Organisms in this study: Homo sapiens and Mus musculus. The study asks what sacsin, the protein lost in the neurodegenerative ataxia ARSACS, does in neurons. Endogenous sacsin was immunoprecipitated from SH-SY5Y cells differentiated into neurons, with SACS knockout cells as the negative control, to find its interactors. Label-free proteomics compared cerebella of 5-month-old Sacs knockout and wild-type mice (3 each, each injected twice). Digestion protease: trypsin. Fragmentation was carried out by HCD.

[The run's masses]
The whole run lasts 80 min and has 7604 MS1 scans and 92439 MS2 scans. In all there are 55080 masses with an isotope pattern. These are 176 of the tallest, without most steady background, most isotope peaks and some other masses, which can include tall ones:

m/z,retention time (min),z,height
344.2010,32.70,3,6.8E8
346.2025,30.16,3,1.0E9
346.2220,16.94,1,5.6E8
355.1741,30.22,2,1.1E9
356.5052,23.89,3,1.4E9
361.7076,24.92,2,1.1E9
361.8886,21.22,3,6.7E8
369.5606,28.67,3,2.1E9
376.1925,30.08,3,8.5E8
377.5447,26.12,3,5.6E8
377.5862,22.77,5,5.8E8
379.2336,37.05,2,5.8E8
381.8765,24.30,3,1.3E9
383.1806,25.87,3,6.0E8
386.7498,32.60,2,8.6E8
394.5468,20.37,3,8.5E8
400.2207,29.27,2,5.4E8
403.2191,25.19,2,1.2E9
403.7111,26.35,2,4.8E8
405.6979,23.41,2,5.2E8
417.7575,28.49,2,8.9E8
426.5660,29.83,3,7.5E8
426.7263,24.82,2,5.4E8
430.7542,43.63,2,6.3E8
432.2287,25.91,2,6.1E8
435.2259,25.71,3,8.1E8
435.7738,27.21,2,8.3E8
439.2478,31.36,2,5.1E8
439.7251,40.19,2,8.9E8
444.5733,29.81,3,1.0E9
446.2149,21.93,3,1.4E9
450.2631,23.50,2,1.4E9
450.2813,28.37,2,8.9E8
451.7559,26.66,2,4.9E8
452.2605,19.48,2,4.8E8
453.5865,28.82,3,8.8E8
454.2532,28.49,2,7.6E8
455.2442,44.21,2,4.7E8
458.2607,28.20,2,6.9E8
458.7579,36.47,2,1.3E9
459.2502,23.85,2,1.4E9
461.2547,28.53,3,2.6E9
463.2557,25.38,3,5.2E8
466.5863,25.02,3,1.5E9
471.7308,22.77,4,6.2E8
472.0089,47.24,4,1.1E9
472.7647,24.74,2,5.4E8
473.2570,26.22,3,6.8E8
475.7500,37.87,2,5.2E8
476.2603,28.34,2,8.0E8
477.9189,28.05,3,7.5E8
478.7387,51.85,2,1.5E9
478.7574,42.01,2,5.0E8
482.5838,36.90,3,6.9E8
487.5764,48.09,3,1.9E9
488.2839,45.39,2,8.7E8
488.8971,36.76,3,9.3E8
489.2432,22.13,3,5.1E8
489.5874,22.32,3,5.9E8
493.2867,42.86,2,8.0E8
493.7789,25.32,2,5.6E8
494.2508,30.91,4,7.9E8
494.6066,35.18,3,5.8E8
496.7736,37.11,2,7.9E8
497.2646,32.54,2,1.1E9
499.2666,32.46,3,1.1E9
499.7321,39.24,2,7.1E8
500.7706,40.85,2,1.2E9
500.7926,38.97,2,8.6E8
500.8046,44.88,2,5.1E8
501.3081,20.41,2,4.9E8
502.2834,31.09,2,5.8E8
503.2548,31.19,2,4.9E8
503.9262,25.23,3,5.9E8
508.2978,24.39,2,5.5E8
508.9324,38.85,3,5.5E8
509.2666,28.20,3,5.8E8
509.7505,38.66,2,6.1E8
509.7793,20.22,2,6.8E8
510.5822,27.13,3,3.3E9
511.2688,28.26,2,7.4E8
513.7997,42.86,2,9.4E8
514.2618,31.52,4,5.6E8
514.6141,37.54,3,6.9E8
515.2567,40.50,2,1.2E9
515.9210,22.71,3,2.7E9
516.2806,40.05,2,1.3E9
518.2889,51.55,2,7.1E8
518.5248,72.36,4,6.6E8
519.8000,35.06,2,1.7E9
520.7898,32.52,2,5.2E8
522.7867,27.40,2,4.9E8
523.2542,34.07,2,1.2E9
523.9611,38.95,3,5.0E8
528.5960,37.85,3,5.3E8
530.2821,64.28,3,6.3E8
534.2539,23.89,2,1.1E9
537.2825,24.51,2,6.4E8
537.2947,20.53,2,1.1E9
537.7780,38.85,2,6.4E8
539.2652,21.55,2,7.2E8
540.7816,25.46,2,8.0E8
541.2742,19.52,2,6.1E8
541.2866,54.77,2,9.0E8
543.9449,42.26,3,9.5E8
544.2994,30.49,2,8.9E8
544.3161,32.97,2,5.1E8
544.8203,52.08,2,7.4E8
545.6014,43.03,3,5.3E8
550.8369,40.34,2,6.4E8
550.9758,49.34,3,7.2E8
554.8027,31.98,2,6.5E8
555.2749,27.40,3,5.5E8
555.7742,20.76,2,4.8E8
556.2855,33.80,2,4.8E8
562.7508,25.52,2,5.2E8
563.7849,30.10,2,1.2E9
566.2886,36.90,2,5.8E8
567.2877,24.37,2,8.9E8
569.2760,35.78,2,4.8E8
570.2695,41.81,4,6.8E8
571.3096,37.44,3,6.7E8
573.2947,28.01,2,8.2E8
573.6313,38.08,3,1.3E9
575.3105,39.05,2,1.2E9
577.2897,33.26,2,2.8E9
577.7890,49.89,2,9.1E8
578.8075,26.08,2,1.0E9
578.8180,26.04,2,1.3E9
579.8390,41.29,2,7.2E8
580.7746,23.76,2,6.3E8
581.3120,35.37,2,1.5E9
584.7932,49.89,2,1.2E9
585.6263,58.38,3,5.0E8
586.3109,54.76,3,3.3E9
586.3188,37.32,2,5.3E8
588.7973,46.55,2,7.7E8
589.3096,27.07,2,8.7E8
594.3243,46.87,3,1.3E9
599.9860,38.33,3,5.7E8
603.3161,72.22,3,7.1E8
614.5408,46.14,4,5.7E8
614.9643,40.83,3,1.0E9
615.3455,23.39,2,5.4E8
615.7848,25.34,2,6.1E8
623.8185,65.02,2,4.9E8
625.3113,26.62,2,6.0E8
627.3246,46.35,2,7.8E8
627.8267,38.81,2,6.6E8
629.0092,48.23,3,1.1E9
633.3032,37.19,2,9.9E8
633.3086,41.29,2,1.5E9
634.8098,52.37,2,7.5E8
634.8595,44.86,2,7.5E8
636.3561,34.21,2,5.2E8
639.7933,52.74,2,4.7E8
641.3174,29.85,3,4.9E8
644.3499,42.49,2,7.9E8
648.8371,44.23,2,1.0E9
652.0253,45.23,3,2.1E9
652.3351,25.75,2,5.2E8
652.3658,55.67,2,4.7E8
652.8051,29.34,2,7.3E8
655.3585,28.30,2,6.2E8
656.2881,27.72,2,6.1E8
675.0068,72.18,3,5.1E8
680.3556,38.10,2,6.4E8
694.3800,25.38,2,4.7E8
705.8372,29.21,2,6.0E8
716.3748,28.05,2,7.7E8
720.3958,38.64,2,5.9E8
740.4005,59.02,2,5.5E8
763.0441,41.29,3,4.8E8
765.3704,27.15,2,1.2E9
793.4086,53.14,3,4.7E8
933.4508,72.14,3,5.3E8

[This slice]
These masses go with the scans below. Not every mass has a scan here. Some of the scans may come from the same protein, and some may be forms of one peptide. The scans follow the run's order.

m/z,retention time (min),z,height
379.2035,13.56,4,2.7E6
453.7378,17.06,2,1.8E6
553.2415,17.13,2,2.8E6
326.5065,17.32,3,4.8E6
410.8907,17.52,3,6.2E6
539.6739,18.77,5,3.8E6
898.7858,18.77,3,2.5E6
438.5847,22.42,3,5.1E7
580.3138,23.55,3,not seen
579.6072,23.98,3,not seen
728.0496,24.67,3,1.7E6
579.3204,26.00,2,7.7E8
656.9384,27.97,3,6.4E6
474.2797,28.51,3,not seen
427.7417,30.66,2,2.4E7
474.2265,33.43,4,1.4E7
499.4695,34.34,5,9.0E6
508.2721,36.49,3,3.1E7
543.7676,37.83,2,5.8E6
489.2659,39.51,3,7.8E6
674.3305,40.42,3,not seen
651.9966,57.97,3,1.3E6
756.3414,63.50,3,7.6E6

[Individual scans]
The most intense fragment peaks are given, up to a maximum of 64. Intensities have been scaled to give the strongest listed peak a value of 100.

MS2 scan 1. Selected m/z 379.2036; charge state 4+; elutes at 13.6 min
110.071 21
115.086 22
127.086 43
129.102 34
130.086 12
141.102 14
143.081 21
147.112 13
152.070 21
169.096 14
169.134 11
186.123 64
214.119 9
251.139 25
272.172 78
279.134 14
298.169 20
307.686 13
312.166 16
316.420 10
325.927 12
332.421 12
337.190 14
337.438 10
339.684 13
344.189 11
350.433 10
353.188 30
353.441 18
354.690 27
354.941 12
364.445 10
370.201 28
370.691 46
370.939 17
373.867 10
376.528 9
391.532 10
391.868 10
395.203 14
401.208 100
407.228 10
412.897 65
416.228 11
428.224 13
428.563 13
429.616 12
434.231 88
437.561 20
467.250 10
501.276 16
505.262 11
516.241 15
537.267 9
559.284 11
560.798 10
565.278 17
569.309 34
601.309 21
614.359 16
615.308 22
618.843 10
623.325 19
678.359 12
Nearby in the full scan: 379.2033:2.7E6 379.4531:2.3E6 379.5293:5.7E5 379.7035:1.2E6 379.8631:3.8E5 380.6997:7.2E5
Likeliest peptide: NVVTREHLDRM[+15.9949]K (secure, 98%)
Protein: S-adenosylhomocysteine hydrolase-like protein 1 (Ahcyl1, Q80SW1) (or a close relative)
Fragment ions:
110.071 Imm-H
129.102 y1-H2O
130.086 y1-NH3
147.112 y1
186.123 a2
214.119 b2
307.686 y5-CH4SO(2+)
325.927 y10(4+)
339.684 y5(2+)
401.208 y9(3+)
434.231 y10(3+)
467.250 y11(3+)
501.276 y4-CH4SO
565.278 y4
569.309 y9-CH4SO(2+)
601.309 y9(2+)
614.359 y5-CH4SO
678.359 y5

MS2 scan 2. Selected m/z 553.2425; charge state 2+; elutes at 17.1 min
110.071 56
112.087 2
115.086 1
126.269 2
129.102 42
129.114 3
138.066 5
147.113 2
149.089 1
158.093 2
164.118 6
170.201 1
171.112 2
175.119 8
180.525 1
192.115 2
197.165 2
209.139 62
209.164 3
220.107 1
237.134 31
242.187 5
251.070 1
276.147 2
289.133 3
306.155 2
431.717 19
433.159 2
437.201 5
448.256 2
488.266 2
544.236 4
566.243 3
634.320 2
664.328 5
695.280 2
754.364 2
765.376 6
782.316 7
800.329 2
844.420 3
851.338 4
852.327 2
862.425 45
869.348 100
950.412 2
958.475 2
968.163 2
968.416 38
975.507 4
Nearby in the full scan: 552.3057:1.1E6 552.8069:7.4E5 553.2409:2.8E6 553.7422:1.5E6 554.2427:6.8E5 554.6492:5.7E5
Likeliest peptide: HVSSEEMMR (secure, 99%)
Protein: Transcription elongation factor A protein-like 5 (Tceal5, Q8CCT4) (or a close relative)
Fragment ions:
110.071 Imm-H
112.087 Imm-R-NH3
129.114 Imm-R
158.093 y1-NH3
175.119 y1
209.139 a2
237.134 b2
289.133 y2-NH3
306.155 y2
433.159 internal SSEE
437.201 y3
544.236 precursor-H2O(2+)
566.243 y4
695.280 y5
782.316 y6
800.329 b7
851.338 y7-H2O
852.327 y7-NH3
869.348 y7
950.412 y8-H2O
968.416 y8
Likely interfering peptide: KLPTSESSVR, charge 2, m/z 552.31; its peaks: b2 242.187, y6 664.328, y7 765.376, y8 862.425, y9 975.507

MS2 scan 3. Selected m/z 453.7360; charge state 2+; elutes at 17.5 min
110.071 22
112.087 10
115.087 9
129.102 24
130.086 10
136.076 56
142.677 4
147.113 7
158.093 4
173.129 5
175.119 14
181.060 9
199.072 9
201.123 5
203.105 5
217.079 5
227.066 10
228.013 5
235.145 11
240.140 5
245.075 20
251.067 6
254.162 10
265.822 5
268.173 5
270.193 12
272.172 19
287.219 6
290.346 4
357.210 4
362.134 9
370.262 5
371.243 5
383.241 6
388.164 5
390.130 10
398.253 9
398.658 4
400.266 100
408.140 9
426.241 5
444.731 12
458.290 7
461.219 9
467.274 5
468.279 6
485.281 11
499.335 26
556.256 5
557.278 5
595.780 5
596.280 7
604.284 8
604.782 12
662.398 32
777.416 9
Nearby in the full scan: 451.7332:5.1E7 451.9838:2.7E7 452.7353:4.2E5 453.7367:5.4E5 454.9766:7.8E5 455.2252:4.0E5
Likeliest peptide: EDYVPRK (secure, 99%)
Protein: Transcription elongation factor A protein-like 5 (Tceal5, Q8CCT4) (or a close relative)
Fragment ions:
112.087 Imm-R-NH3
129.102 y1-H2O
130.086 y1-NH3
136.076 Imm-Y
147.113 y1
217.079 a2
227.066 b2-H2O
245.075 b2
254.162 internal PR
383.241 y3-NH3
390.130 b3-H2O
400.266 y3
408.140 b3
444.731 precursor-H2O(2+)
499.335 y4
662.398 y5

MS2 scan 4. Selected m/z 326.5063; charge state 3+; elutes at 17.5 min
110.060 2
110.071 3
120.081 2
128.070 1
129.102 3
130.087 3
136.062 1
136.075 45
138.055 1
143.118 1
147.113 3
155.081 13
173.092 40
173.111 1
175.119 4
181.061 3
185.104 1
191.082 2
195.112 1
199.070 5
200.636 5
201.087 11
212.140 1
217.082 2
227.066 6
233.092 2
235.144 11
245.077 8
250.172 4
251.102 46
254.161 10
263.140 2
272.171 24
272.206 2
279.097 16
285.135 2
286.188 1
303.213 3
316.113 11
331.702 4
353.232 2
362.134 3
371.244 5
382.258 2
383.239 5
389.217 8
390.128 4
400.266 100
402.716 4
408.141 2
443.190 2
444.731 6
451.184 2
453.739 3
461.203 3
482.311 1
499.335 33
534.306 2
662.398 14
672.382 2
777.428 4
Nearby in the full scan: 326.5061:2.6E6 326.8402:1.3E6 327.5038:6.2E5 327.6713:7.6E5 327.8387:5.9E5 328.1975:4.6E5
Compared with scan 3, this peptide measures about 71.04 Da heavier. The peaks in common include scan 3's y1, y3, y4 and y5. Shifted by that mass: scan 3's b2 to 316.113 (b3 here).
Likeliest peptide: AEDYVPRK (secure, 99%)
Protein: Transcription elongation factor A protein-like 5 (Tceal5, Q8CCT4) (or a close relative)
Fragment ions:
129.102 y1-H2O
130.087 y1-NH3
136.075 Imm-Y
147.113 y1
173.092 a2
200.636 y3(2+)
201.087 b2
217.082 internal ED-CO
227.066 internal ED-H2O
235.144 internal YV-CO
245.077 internal ED
250.172 y4(2+)
251.102 internal DY-CO
254.161 internal PR
263.140 internal YV
279.097 internal DY
286.188 y2-NH3
303.213 y2
316.113 b3
331.702 y5(2+)
353.232 internal VPR
382.258 y3-H2O
383.239 y3-NH3
389.217 y6(2+)
390.128 internal EDY-H2O
400.266 y3
408.141 internal EDY
444.731 y7-H2O(2+)
453.739 y7(2+)
482.311 y4-NH3
499.335 y4
662.398 y5
777.428 y6

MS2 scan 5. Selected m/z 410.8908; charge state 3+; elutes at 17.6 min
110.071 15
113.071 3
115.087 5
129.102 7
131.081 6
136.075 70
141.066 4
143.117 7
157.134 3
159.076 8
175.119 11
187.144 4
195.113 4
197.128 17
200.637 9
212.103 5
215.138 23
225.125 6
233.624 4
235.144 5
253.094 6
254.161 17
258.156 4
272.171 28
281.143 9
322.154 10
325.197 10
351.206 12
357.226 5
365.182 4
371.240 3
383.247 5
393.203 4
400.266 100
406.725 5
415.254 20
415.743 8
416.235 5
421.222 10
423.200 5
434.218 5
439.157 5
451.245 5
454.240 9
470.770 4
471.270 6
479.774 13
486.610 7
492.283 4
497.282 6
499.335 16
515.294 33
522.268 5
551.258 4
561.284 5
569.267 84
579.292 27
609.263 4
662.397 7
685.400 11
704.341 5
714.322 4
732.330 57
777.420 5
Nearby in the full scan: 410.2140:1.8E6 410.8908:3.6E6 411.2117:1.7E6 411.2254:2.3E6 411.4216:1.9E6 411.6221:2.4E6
Relative to scan 4, the neutral mass is about 253.15 Da heavier. Recurring here: scan 4's y3, y3(2+), y4, y5 and y6. Shifted by that mass: scan 4's b2 to 454.240 (b4 here), b3 to 569.267 (b5 here).
Likeliest peptide: RPAEDYVPRK (secure, 99%)
Protein: Transcription elongation factor A protein-like 5 (Tceal5, Q8CCT4) (or a close relative)
Fragment ions:
129.102 y1-H2O
136.075 Imm-Y
197.128 internal VP
200.637 y3(2+)
254.161 b2
325.197 b3
400.266 y3
454.240 b4
499.335 y4
551.258 b5-H2O
569.267 b5
662.397 y5
714.322 b6-H2O
732.330 b6
777.420 y6

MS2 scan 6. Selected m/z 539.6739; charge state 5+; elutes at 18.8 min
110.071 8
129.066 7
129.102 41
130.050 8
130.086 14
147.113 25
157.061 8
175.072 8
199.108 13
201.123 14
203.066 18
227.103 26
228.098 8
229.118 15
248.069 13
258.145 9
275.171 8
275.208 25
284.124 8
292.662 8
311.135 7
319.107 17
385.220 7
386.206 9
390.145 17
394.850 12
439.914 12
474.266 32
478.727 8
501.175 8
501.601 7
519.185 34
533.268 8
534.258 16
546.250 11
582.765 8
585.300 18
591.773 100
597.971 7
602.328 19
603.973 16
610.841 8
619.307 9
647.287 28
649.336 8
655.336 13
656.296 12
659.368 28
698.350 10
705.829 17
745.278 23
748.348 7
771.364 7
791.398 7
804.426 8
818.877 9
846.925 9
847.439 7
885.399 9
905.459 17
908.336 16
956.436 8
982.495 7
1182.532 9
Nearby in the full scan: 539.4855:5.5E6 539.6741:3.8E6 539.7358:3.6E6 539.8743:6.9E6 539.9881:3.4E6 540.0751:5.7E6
Likeliest peptide: SDAEGKPARQGKLEVEGGPGEQAQQK (probable, 90%)
Protein: Transcription elongation factor A protein-like 5 (Tceal5, Q8CCT4)
Fragment ions:
129.102 y1-H2O
130.086 y1-NH3
147.113 y1
175.072 a2
203.066 b2
258.145 y2-NH3
275.171 y2
284.124 internal PGE
385.220 y3-H2O
386.206 y3-NH3
474.266 y4
585.300 y5-NH3
602.328 y5
603.973 b18(3+)
655.336 b20(3+)
698.350 b21(3+)
771.364 y7-NH3
905.459 b18(2+)
982.495 b20(2+)

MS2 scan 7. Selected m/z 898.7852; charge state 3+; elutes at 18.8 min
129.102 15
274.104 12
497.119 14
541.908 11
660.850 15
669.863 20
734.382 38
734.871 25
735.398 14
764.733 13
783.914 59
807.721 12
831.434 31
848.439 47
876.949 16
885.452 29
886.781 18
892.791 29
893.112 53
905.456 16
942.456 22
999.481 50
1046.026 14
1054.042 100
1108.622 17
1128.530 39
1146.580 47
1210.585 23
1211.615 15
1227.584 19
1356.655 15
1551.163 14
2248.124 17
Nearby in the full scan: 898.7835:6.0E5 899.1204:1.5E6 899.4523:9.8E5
Likeliest peptide: SDAEGKPARQGKLEVEGGPGEQAQQK (probable, 90%)
Protein: Transcription elongation factor A protein-like 5 (Tceal5, Q8CCT4)
Fragment ions:
129.102 y1-H2O
274.104 b3
660.850 b13-H2O(2+)
669.863 b13(2+)
734.382 b14(2+)
783.914 b15(2+)
831.434 y24(3+)
848.439 b16(2+)
876.949 b17(2+)
885.452 y8
892.791 precursor-H2O(3+)
893.112 precursor-NH3(3+)
905.456 b18(2+)
942.456 y9
999.481 y10
1054.042 y20(2+)
1128.530 y11
1146.580 b23(2+)
1210.585 b24(2+)
1227.584 y12
1356.655 y13

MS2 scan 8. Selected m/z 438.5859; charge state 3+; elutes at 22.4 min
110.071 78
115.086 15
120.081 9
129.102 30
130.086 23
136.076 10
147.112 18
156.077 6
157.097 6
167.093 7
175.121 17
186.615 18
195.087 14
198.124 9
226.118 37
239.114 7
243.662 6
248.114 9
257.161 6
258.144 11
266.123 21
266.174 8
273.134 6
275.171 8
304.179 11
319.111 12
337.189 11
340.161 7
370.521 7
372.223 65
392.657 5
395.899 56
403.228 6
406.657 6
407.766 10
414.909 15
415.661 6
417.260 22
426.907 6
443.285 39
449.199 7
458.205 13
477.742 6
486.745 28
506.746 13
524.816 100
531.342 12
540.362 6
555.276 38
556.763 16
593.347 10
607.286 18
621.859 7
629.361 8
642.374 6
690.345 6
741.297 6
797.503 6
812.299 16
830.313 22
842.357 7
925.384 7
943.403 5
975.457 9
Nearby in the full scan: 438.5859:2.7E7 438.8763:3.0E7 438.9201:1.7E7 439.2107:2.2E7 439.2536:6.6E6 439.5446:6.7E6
Likeliest peptide: AGHYAASVIIRR (secure, 99%)
Protein: Adenosine kinase (Adk, P55264)
Fragment ions:
110.071 Imm-H
136.076 Imm-Y
175.121 y1
248.114 b3-H2O
258.144 internal ASV
266.123 b3
395.899 y10(3+)
407.766 y7(2+)
414.909 y11(3+)
443.285 y8(2+)
524.816 y9(2+)
540.362 y4-NH3
593.347 y10(2+)
621.859 y11(2+)
797.503 y7-NH3

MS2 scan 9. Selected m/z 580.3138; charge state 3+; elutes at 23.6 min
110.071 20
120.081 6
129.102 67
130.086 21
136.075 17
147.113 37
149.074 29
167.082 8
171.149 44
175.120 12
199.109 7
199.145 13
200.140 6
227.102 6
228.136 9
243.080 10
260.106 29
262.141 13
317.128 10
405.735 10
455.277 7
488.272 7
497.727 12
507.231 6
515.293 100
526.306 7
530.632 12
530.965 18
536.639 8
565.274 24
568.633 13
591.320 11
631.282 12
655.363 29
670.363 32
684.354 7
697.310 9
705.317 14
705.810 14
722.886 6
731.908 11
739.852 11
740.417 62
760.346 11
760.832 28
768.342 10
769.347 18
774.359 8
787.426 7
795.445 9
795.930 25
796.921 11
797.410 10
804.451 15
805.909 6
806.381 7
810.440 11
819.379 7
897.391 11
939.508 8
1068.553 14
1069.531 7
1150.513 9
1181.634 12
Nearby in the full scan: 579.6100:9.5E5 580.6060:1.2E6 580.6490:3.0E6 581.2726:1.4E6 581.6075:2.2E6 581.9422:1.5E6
Likeliest peptide: MQGIKLEEQRPGPQK (secure, 99%)
Protein: Rap1 GTPase-activating protein 2 (Rap1gap2, Q5SVL6)
Fragment ions:
129.102 y1-H2O
130.086 y1-NH3
147.113 y1
243.080 b2-NH3
260.106 b2
317.128 b3
405.735 y7(2+)
526.306 y5
536.639 y14(3+)
591.320 y10(2+)
655.363 y11(2+)
684.354 b12(2+)
731.908 y13-NH3(2+)
740.417 y13(2+)
795.445 y14-H2O(2+)
795.930 y14-NH3(2+)
796.921 b14(2+)
804.451 y14(2+)
939.508 y8
1068.553 y9
1181.634 y10

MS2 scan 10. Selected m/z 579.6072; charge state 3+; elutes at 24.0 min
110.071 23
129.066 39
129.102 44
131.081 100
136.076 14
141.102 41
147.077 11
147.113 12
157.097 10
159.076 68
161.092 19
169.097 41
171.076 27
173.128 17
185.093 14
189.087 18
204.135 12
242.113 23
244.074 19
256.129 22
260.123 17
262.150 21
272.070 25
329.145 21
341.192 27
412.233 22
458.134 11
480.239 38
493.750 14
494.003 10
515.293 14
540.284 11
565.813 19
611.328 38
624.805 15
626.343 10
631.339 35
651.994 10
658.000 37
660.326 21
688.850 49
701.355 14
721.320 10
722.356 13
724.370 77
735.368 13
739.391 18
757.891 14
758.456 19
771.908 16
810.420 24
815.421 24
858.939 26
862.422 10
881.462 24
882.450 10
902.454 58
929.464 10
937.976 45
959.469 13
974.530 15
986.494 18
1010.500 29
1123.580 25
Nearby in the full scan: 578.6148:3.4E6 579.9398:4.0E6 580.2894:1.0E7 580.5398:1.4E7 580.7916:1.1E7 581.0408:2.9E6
Likeliest peptide: EC[+57.0215]ADMTRAQEELRK (probable, 90%)
Protein: Transcription elongation factor A protein-like 5 (Tceal5, Q8CCT4) (or a close relative)
Fragment ions:
129.102 y1-H2O
147.113 y1
272.070 b2-H2O
458.134 b4-H2O
515.293 y8(2+)
565.813 y9(2+)
631.339 y10(2+)
688.850 y11(2+)
724.370 y12(2+)
Likely interfering peptide: SATSPASSSGAYKLEAAQAQAHGK, charge 4, m/z 580.29; its peaks: b2 159.076, y2 204.135, b3 260.123, y3 341.192, y4 412.233, y5 540.284, y6 611.328, y8 810.420, y9 881.462, y10 1010.500, y11 1123.580

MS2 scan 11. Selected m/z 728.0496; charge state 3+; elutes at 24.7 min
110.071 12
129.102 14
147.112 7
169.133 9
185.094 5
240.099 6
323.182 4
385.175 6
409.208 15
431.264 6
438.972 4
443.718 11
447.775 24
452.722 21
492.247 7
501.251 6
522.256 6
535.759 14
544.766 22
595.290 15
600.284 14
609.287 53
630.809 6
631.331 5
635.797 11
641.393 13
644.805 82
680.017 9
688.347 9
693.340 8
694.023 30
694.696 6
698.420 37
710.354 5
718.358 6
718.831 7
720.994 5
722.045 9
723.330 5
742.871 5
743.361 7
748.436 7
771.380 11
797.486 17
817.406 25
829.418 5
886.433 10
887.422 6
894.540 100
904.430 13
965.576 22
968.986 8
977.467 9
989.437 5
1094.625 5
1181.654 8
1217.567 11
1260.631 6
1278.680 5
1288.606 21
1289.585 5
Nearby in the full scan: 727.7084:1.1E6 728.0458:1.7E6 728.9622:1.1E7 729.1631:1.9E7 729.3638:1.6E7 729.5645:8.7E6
Likeliest peptide: HRLTHGDSPSEAPVGPLGQVK (secure, 99%)
Protein: Extended synaptotagmin-1 (Esyt1, Q3U7R1)
Fragment ions:
110.071 Imm-H
129.102 y1-H2O
147.112 y1
185.094 internal SP
323.182 b5(2+)
385.175 internal PSEA
409.208 b7(2+)
431.264 y4
443.718 b8-H2O(2+)
447.775 y9(2+)
452.722 b8(2+)
492.247 b9-H2O(2+)
501.251 b9(2+)
535.759 b10-H2O(2+)
544.766 b10(2+)
600.284 b11-H2O(2+)
609.287 b11(2+)
635.797 b12-H2O(2+)
641.393 y6
644.805 b12(2+)
693.340 b13(2+)
698.420 y7
722.045 precursor-H2O(3+)
742.871 b14(2+)
771.380 b15(2+)
797.486 y8
817.406 b7
829.418 y17-NH3(2+)
886.433 b8-H2O
887.422 b8-NH3
894.540 y9
904.430 b8
965.576 y10
968.986 b19(2+)
1094.625 y11
1181.654 y12
1217.567 b11
1288.606 b12

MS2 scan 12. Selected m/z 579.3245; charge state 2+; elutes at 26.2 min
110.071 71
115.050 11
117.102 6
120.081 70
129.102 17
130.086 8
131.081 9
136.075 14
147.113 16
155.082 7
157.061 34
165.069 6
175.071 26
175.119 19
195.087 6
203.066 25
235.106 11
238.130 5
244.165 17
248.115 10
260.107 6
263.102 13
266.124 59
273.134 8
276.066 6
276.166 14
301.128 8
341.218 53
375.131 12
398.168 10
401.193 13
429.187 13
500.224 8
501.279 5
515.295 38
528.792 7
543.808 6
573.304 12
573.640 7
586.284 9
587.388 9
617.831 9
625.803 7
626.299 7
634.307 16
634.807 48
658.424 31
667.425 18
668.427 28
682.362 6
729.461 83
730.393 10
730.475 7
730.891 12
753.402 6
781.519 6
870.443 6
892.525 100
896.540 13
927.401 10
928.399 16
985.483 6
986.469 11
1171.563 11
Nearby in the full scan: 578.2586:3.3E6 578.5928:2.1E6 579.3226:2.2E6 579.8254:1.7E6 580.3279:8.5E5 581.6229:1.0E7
Relative to scan 8, this peptide measures about 156.10 Da lighter. The peaks in common include scan 8's b3 and y1. Shifted by that mass, divided by the ion's charge: scan 8's y10(2+) to 515.295 (y9(2+) here), y11(2+) to 543.808 (y10(2+) here).
Likeliest peptide: AGHYAASVIIR (secure, 99%)
Protein: Adenosine kinase (Adk, P55264)
Fragment ions:
110.071 Imm-H
136.075 Imm-Y
175.119 y1
195.087 internal GH
235.106 internal YA
238.130 a3
248.115 b3-H2O
266.124 b3
273.134 internal HY-CO
301.128 internal HY
401.193 a4
429.187 b4
500.224 b5
515.295 y9(2+)
543.808 y10(2+)
587.388 y5
658.424 y6
729.461 y7
870.443 b9
892.525 y8

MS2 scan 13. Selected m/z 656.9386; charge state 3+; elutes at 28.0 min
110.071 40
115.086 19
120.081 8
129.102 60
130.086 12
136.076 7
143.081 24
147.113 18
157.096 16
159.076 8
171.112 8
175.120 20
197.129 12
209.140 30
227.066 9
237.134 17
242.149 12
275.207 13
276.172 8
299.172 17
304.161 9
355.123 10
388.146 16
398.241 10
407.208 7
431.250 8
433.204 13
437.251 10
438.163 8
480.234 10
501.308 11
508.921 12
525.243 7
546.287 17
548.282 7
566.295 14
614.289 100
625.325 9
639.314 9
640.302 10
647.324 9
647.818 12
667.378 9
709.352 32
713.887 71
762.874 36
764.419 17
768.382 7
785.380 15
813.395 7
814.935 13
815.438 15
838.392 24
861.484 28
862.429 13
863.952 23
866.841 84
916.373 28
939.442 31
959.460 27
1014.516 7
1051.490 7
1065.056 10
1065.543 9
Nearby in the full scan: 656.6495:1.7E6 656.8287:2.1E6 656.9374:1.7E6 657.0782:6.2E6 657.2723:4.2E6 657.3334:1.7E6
Likeliest peptide: HVSSEEMMREC[+57.0215]ADMTR (probable, 90%)
Protein: Transcription elongation factor A protein-like 5 (Tceal5, Q8CCT4) (or a close relative)
Fragment ions:
110.071 Imm-H
175.120 y1
209.140 a2
237.134 b2
276.172 y2
407.208 y3
866.841 y14(2+)
916.373 y15(2+)
Likely interfering peptide: EDQTEYLEER, charge 2, m/z 656.29; its peaks: y2 304.161, y3 433.204, y4 546.287, y5 709.352, y6 838.392, y7 939.442

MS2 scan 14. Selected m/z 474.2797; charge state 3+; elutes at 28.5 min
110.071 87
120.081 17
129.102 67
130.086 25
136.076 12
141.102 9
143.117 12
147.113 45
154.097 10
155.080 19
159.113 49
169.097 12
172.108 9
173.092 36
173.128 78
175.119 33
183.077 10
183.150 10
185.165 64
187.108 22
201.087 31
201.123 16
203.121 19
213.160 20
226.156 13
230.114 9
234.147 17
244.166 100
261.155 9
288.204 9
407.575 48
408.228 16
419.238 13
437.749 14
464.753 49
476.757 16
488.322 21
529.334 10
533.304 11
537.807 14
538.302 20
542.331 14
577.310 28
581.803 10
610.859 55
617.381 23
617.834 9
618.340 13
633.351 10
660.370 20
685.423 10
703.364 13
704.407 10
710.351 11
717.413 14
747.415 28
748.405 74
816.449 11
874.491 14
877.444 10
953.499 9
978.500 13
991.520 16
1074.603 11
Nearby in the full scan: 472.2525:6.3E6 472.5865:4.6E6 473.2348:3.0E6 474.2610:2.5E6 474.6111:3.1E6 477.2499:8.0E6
Likeliest peptide: TVHERIPLAGLSK (secure, 99%)
Protein: Rap1 GTPase-activating protein 2 (Rap1gap2, Q5SVL6)
Fragment ions:
110.071 Imm-H
129.102 y1-H2O
130.086 y1-NH3
147.113 y1
173.128 a2
201.123 b2
234.147 y2
407.575 y11(3+)
408.228 b7-H2O(2+)
537.807 b10(2+)
542.331 y10(2+)
610.859 y11(2+)
685.423 y7
816.449 b7-NH3
1074.603 b10

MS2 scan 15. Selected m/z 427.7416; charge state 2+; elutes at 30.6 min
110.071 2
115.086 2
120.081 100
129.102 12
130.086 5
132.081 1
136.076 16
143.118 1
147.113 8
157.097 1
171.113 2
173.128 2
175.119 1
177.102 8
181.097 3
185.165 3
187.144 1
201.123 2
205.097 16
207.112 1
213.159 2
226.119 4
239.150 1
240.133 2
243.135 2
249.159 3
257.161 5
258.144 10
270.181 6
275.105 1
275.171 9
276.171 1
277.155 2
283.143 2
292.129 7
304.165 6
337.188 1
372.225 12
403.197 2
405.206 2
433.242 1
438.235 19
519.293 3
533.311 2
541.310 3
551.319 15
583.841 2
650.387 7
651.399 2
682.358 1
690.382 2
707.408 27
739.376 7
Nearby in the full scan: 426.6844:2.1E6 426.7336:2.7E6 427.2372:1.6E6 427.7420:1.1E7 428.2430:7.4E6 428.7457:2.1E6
Likeliest peptide: FGVIYQK (secure, 99%)
Protein: Rap1 GTPase-activating protein 2 (Rap1gap2, Q5SVL6) (or a close relative)
Fragment ions:
120.081 Imm-F
129.102 y1-H2O
130.086 y1-NH3
136.076 Imm-Y
147.113 y1
157.097 internal GV
177.102 a2
185.165 internal VI-CO
205.097 b2
213.159 internal VI
249.159 internal IY-CO
257.161 y2-H2O
258.144 y2-NH3
270.181 internal GVI
275.171 y2
276.171 a3
277.155 internal IY
292.129 internal YQ
304.165 b3
433.242 internal GVIY
438.235 y3
533.311 y4-H2O
551.319 y4
650.387 y5
690.382 y6-NH3
707.408 y6
Likely interfering peptide: LGYFPQK, charge 2, m/z 426.73; its peaks: b2 171.113, y3 372.225, y4 519.293, y5 682.358, y6 739.376

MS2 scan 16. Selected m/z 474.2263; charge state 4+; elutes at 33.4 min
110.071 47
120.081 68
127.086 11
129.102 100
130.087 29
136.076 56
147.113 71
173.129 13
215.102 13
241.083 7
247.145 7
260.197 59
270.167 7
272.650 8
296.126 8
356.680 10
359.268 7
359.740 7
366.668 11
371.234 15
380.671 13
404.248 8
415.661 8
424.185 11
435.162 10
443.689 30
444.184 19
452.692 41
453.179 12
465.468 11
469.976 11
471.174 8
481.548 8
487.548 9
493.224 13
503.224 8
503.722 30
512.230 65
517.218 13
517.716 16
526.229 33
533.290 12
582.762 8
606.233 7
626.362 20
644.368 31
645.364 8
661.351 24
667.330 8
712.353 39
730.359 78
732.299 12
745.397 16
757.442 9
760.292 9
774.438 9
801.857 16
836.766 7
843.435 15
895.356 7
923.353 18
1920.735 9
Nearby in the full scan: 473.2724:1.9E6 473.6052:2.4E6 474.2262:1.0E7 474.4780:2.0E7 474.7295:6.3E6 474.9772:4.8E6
Likeliest peptide: not identified

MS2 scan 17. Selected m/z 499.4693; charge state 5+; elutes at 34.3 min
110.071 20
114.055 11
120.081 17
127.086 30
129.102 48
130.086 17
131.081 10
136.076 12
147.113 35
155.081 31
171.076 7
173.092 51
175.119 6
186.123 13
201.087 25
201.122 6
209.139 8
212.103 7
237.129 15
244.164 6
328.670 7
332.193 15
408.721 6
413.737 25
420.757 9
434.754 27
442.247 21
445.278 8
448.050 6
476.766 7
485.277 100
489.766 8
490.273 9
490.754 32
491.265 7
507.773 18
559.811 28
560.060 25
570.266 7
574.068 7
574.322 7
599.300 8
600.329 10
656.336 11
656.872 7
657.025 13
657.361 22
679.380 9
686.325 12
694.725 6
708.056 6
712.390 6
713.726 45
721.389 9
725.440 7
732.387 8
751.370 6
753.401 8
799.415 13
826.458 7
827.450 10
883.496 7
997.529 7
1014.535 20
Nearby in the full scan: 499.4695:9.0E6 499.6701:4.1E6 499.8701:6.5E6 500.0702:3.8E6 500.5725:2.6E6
Likeliest peptide: AEGPGLNRTGVELGKPTHFTVNAK (secure, 99%)
Protein: Filamin-A (Flna, Q8BTM8)
Fragment ions:
110.071 Imm-H
120.081 Imm-F
129.102 y1-H2O
130.086 y1-NH3
147.113 y1
173.092 a2
201.087 b2
201.122 y2-NH3
212.103 internal GPG
332.193 y3
408.721 y7(2+)
448.050 y21(5+)
507.773 y9(2+)
600.329 y11(2+)
656.872 y12(2+)
657.025 y18(3+)
657.361 y18(3+) M+1
679.380 y6
694.725 y19(3+)
712.390 y13-H2O(2+)
713.726 y20(3+)
721.389 y13(2+)
799.415 y7-NH3
1014.535 y9

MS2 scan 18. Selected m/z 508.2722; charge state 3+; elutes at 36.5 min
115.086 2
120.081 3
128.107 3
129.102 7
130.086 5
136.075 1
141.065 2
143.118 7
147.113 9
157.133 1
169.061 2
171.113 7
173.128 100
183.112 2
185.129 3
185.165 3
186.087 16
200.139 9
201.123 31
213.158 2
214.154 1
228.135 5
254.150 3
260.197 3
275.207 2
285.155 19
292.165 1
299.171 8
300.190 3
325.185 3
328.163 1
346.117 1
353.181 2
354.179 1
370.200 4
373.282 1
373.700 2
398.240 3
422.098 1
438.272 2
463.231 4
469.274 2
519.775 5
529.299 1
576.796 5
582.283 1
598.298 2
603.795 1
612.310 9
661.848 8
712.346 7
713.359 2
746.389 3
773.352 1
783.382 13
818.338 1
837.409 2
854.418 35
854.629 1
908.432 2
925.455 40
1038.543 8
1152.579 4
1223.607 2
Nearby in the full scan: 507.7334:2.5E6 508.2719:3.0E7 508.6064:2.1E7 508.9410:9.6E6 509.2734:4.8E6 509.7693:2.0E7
Likeliest peptide: SLVANLAAANC[+57.0215]YKK (secure, 99%)
Protein: Adenosine kinase (Adk, P55264)
Fragment ions:
129.102 y1-H2O
130.086 y1-NH3
136.075 Imm-Y
143.118 internal VA-CO
147.113 y1
157.133 internal LA-CO
171.113 internal VA
173.128 a2
183.112 b2-H2O
185.129 internal LA
185.165 internal LV-CO
186.087 internal AN
200.139 internal NL-CO
201.123 b2
213.158 internal LV
228.135 internal NL
275.207 y2
285.155 internal VAN
292.165 internal YK
299.171 internal ANL
300.190 b3
328.163 internal AAAN
346.117 internal ANC[+57.0215]
398.240 internal LVAN
438.272 y3
463.231 y8(2+)
519.775 y9(2+)
576.796 y10(2+)
598.298 y4
603.795 y11-NH3(2+)
612.310 y11(2+)
661.848 y12(2+)
712.346 y5
783.382 y6
854.418 y7
908.432 y8-NH3
925.455 y8
1038.543 y9
1152.579 y10
1223.607 y11

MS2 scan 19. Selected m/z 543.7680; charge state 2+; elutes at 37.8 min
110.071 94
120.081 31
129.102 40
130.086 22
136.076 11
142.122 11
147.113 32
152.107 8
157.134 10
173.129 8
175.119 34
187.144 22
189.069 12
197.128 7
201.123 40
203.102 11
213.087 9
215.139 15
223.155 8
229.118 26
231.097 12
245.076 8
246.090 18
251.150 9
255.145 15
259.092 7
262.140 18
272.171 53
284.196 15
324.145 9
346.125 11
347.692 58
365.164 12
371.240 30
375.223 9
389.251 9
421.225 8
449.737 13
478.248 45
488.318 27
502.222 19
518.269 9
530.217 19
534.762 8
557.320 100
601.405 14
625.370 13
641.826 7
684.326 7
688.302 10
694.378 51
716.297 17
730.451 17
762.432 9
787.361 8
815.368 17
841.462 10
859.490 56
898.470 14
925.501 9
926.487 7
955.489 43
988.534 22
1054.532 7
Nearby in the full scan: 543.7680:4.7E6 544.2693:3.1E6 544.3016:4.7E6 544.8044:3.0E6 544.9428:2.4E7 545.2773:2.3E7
Likeliest peptide: MGGFHWVPR (secure, 99%)
Protein: Transcription elongation factor A protein-like 5 (Tceal5, Q8CCT4) (or a close relative)
Fragment ions:
110.071 Imm-H
120.081 Imm-F
175.119 y1
189.069 b2
197.128 internal VP
246.090 b3
255.145 y2-NH3
272.171 y2
324.145 internal HW
347.692 y5(2+)
371.240 y3
421.225 y6(2+)
449.737 y7(2+)
478.248 y8(2+)
502.222 a5
530.217 b5
534.762 precursor-H2O(2+)
557.320 y4
688.302 a6
694.378 y5
716.297 b6
815.368 b7
898.470 y7
955.489 y8
Likely interfering peptide: VEEEIVTLR, charge 2, m/z 544.30; its peaks: b2 229.118, y3 389.251, y4 488.318, y5 601.405, y7 859.490, y8 988.534

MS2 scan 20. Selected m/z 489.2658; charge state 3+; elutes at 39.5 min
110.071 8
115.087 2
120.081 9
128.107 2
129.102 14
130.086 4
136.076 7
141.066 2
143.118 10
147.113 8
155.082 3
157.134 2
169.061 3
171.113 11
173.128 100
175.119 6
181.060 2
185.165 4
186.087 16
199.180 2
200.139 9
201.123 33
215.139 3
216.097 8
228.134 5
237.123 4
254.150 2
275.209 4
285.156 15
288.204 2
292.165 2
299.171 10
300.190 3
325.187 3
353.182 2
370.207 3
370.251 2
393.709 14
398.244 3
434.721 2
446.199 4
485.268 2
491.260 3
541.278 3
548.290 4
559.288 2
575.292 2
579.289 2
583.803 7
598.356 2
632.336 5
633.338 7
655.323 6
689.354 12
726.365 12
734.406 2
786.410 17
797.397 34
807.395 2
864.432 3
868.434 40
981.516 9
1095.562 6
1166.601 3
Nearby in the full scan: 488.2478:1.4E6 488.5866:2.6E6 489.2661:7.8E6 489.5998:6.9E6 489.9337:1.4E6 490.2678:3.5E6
Compared with scan 18, the neutral mass is about 57.02 Da lighter. The peaks in common include scan 18's b2, b3, y1 and y2. Moved by the same mass: scan 18's y4 to 541.278, y5 to 655.323, y6 to 726.365, y7 to 797.397, y8 to 868.434.
Likeliest peptide: SLVANLAAANCYKK (secure, 99%)
Protein: Adenosine kinase (Adk, P55264)
Fragment ions:
129.102 y1-H2O
130.086 y1-NH3
136.076 Imm-Y
143.118 internal VA-CO
147.113 y1
171.113 internal VA
173.128 a2
186.087 internal AN
200.139 internal NL-CO
201.123 b2
228.134 internal NL
275.209 y2
285.156 internal VAN
292.165 internal YK
299.171 internal ANL
300.190 b3
370.207 internal ANLA
434.721 y8(2+)
485.268 b5
491.260 y9(2+)
541.278 y4
548.290 y10(2+)
575.292 y11-NH3(2+)
583.803 y11(2+)
598.356 b6
633.338 y12(2+)
655.323 y5
726.365 y6
797.397 y7
868.434 y8
981.516 y9
1095.562 y10
1166.601 y11

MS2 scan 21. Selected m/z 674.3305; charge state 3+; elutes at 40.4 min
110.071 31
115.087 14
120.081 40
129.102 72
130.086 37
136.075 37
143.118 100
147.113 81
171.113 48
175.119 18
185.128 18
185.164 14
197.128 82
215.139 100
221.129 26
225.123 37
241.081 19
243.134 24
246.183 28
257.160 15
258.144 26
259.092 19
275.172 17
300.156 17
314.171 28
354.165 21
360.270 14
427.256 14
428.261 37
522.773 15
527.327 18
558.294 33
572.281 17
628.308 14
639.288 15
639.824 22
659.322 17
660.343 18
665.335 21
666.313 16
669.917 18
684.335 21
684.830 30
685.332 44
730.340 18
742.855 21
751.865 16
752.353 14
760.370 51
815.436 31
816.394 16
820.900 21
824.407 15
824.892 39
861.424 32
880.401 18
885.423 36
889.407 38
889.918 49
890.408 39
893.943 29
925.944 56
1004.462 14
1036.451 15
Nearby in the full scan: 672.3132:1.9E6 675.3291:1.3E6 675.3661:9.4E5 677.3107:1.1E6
Likeliest peptide: AVELMERTEM[+15.9949]PC[+57.0215]QALVK (uncertain, 50%) / AVELM[+15.9949]ERTEMPC[+57.0215]QALVK (outside chance, 35%)
Protein: Cytoskeleton-associated protein 5 (Ckap5, A2AGT5)
Fragment ions for the leading candidate:
129.102 y1-H2O
130.086 y1-NH3
143.118 a2
147.113 y1
171.113 b2
246.183 y2
300.156 b3
815.436 y7
861.424 y14(2+)
893.943 y15-CH4SO(2+)
925.944 y15(2+)

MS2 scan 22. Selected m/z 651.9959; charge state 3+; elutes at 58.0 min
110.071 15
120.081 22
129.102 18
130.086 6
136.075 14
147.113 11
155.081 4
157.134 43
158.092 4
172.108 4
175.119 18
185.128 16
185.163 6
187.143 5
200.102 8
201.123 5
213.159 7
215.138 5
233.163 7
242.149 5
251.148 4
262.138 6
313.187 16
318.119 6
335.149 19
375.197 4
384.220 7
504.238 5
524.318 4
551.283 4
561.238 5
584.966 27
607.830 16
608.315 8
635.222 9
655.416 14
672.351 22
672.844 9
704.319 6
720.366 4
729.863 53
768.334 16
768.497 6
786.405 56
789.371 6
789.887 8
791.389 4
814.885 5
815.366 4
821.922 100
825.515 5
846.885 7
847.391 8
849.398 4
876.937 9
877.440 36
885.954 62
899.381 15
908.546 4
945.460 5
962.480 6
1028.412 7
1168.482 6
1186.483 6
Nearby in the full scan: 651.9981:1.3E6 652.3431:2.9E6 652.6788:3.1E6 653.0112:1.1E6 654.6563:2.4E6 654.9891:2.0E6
Likeliest peptide: KAQLTLLGTEMDYVEDK (probable, 90%)
Protein: Iron-sulfur cluster assembly 1 homolog, mitochondrial (Isca1, Q9D924)
Fragment ions:
129.102 y1-H2O
130.086 y1-NH3
136.075 Imm-Y
147.113 y1
262.138 y2
524.318 b5-H2O
655.416 b6
768.334 y6
768.497 b7
825.515 b8
899.381 y7
908.546 b9-H2O
1028.412 y8
1168.482 y10-H2O
1186.483 y10

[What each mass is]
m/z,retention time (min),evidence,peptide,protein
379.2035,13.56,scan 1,NVVTREHLDRM[+15.9949]K,Ahcyl1 (or a close relative)
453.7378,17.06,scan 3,EDYVPRK,Tceal5 (or a close relative)
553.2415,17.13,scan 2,HVSSEEMMR,Tceal5 (or a close relative)
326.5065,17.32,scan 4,AEDYVPRK,Tceal5 (or a close relative)
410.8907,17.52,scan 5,RPAEDYVPRK,Tceal5 (or a close relative)
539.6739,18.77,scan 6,SDAEGKPARQGKLEVEGGPGEQAQQK,Tceal5
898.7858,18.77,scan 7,SDAEGKPARQGKLEVEGGPGEQAQQK,Tceal5
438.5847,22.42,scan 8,AGHYAASVIIRR,Adk
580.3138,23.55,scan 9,MQGIKLEEQRPGPQK,Rap1gap2
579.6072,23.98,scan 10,EC[+57.0215]ADMTRAQEELRK,Tceal5 (or a close relative)
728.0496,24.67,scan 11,HRLTHGDSPSEAPVGPLGQVK,Esyt1
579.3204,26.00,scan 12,AGHYAASVIIR,Adk
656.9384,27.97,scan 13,HVSSEEMMREC[+57.0215]ADMTR,Tceal5 (or a close relative)
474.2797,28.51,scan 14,TVHERIPLAGLSK,Rap1gap2
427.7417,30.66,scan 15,FGVIYQK,Rap1gap2 (or a close relative)
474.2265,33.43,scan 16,unknown,-
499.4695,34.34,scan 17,AEGPGLNRTGVELGKPTHFTVNAK,Flna
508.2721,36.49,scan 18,SLVANLAAANC[+57.0215]YKK,Adk
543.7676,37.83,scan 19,MGGFHWVPR,Tceal5 (or a close relative)
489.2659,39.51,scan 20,SLVANLAAANCYKK,Adk
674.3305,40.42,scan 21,AVELMERTEM[+15.9949]PC[+57.0215]QALVK (site uncertain),Ckap5
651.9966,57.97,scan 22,KAQLTLLGTEMDYVEDK,Isca1
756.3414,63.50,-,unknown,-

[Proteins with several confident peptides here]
- Scans 2, 3, 4, 5, 6, 7, 10, 13 and 19: 8 peptides of Transcription elongation factor A protein-like 5 (Tceal5, Q8CCT4). These scans cover residues 35-60, 99-108, 132-154 and 158-166 of its 200 residues. 7 of the peptides could also come from a close relative.
- Scans 8, 12, 18 and 20: 3 peptides of Adenosine kinase (Adk, P55264). These scans cover residues 149-162 and 338-349 of its 361 residues.
- Scans 9, 14 and 15: 3 peptides of Rap1 GTPase-activating protein 2 (Rap1gap2, Q5SVL6). These scans cover residues 47-61, 185-197 and 243-249 of its 712 residues. 1 of the peptides could also come from a close relative.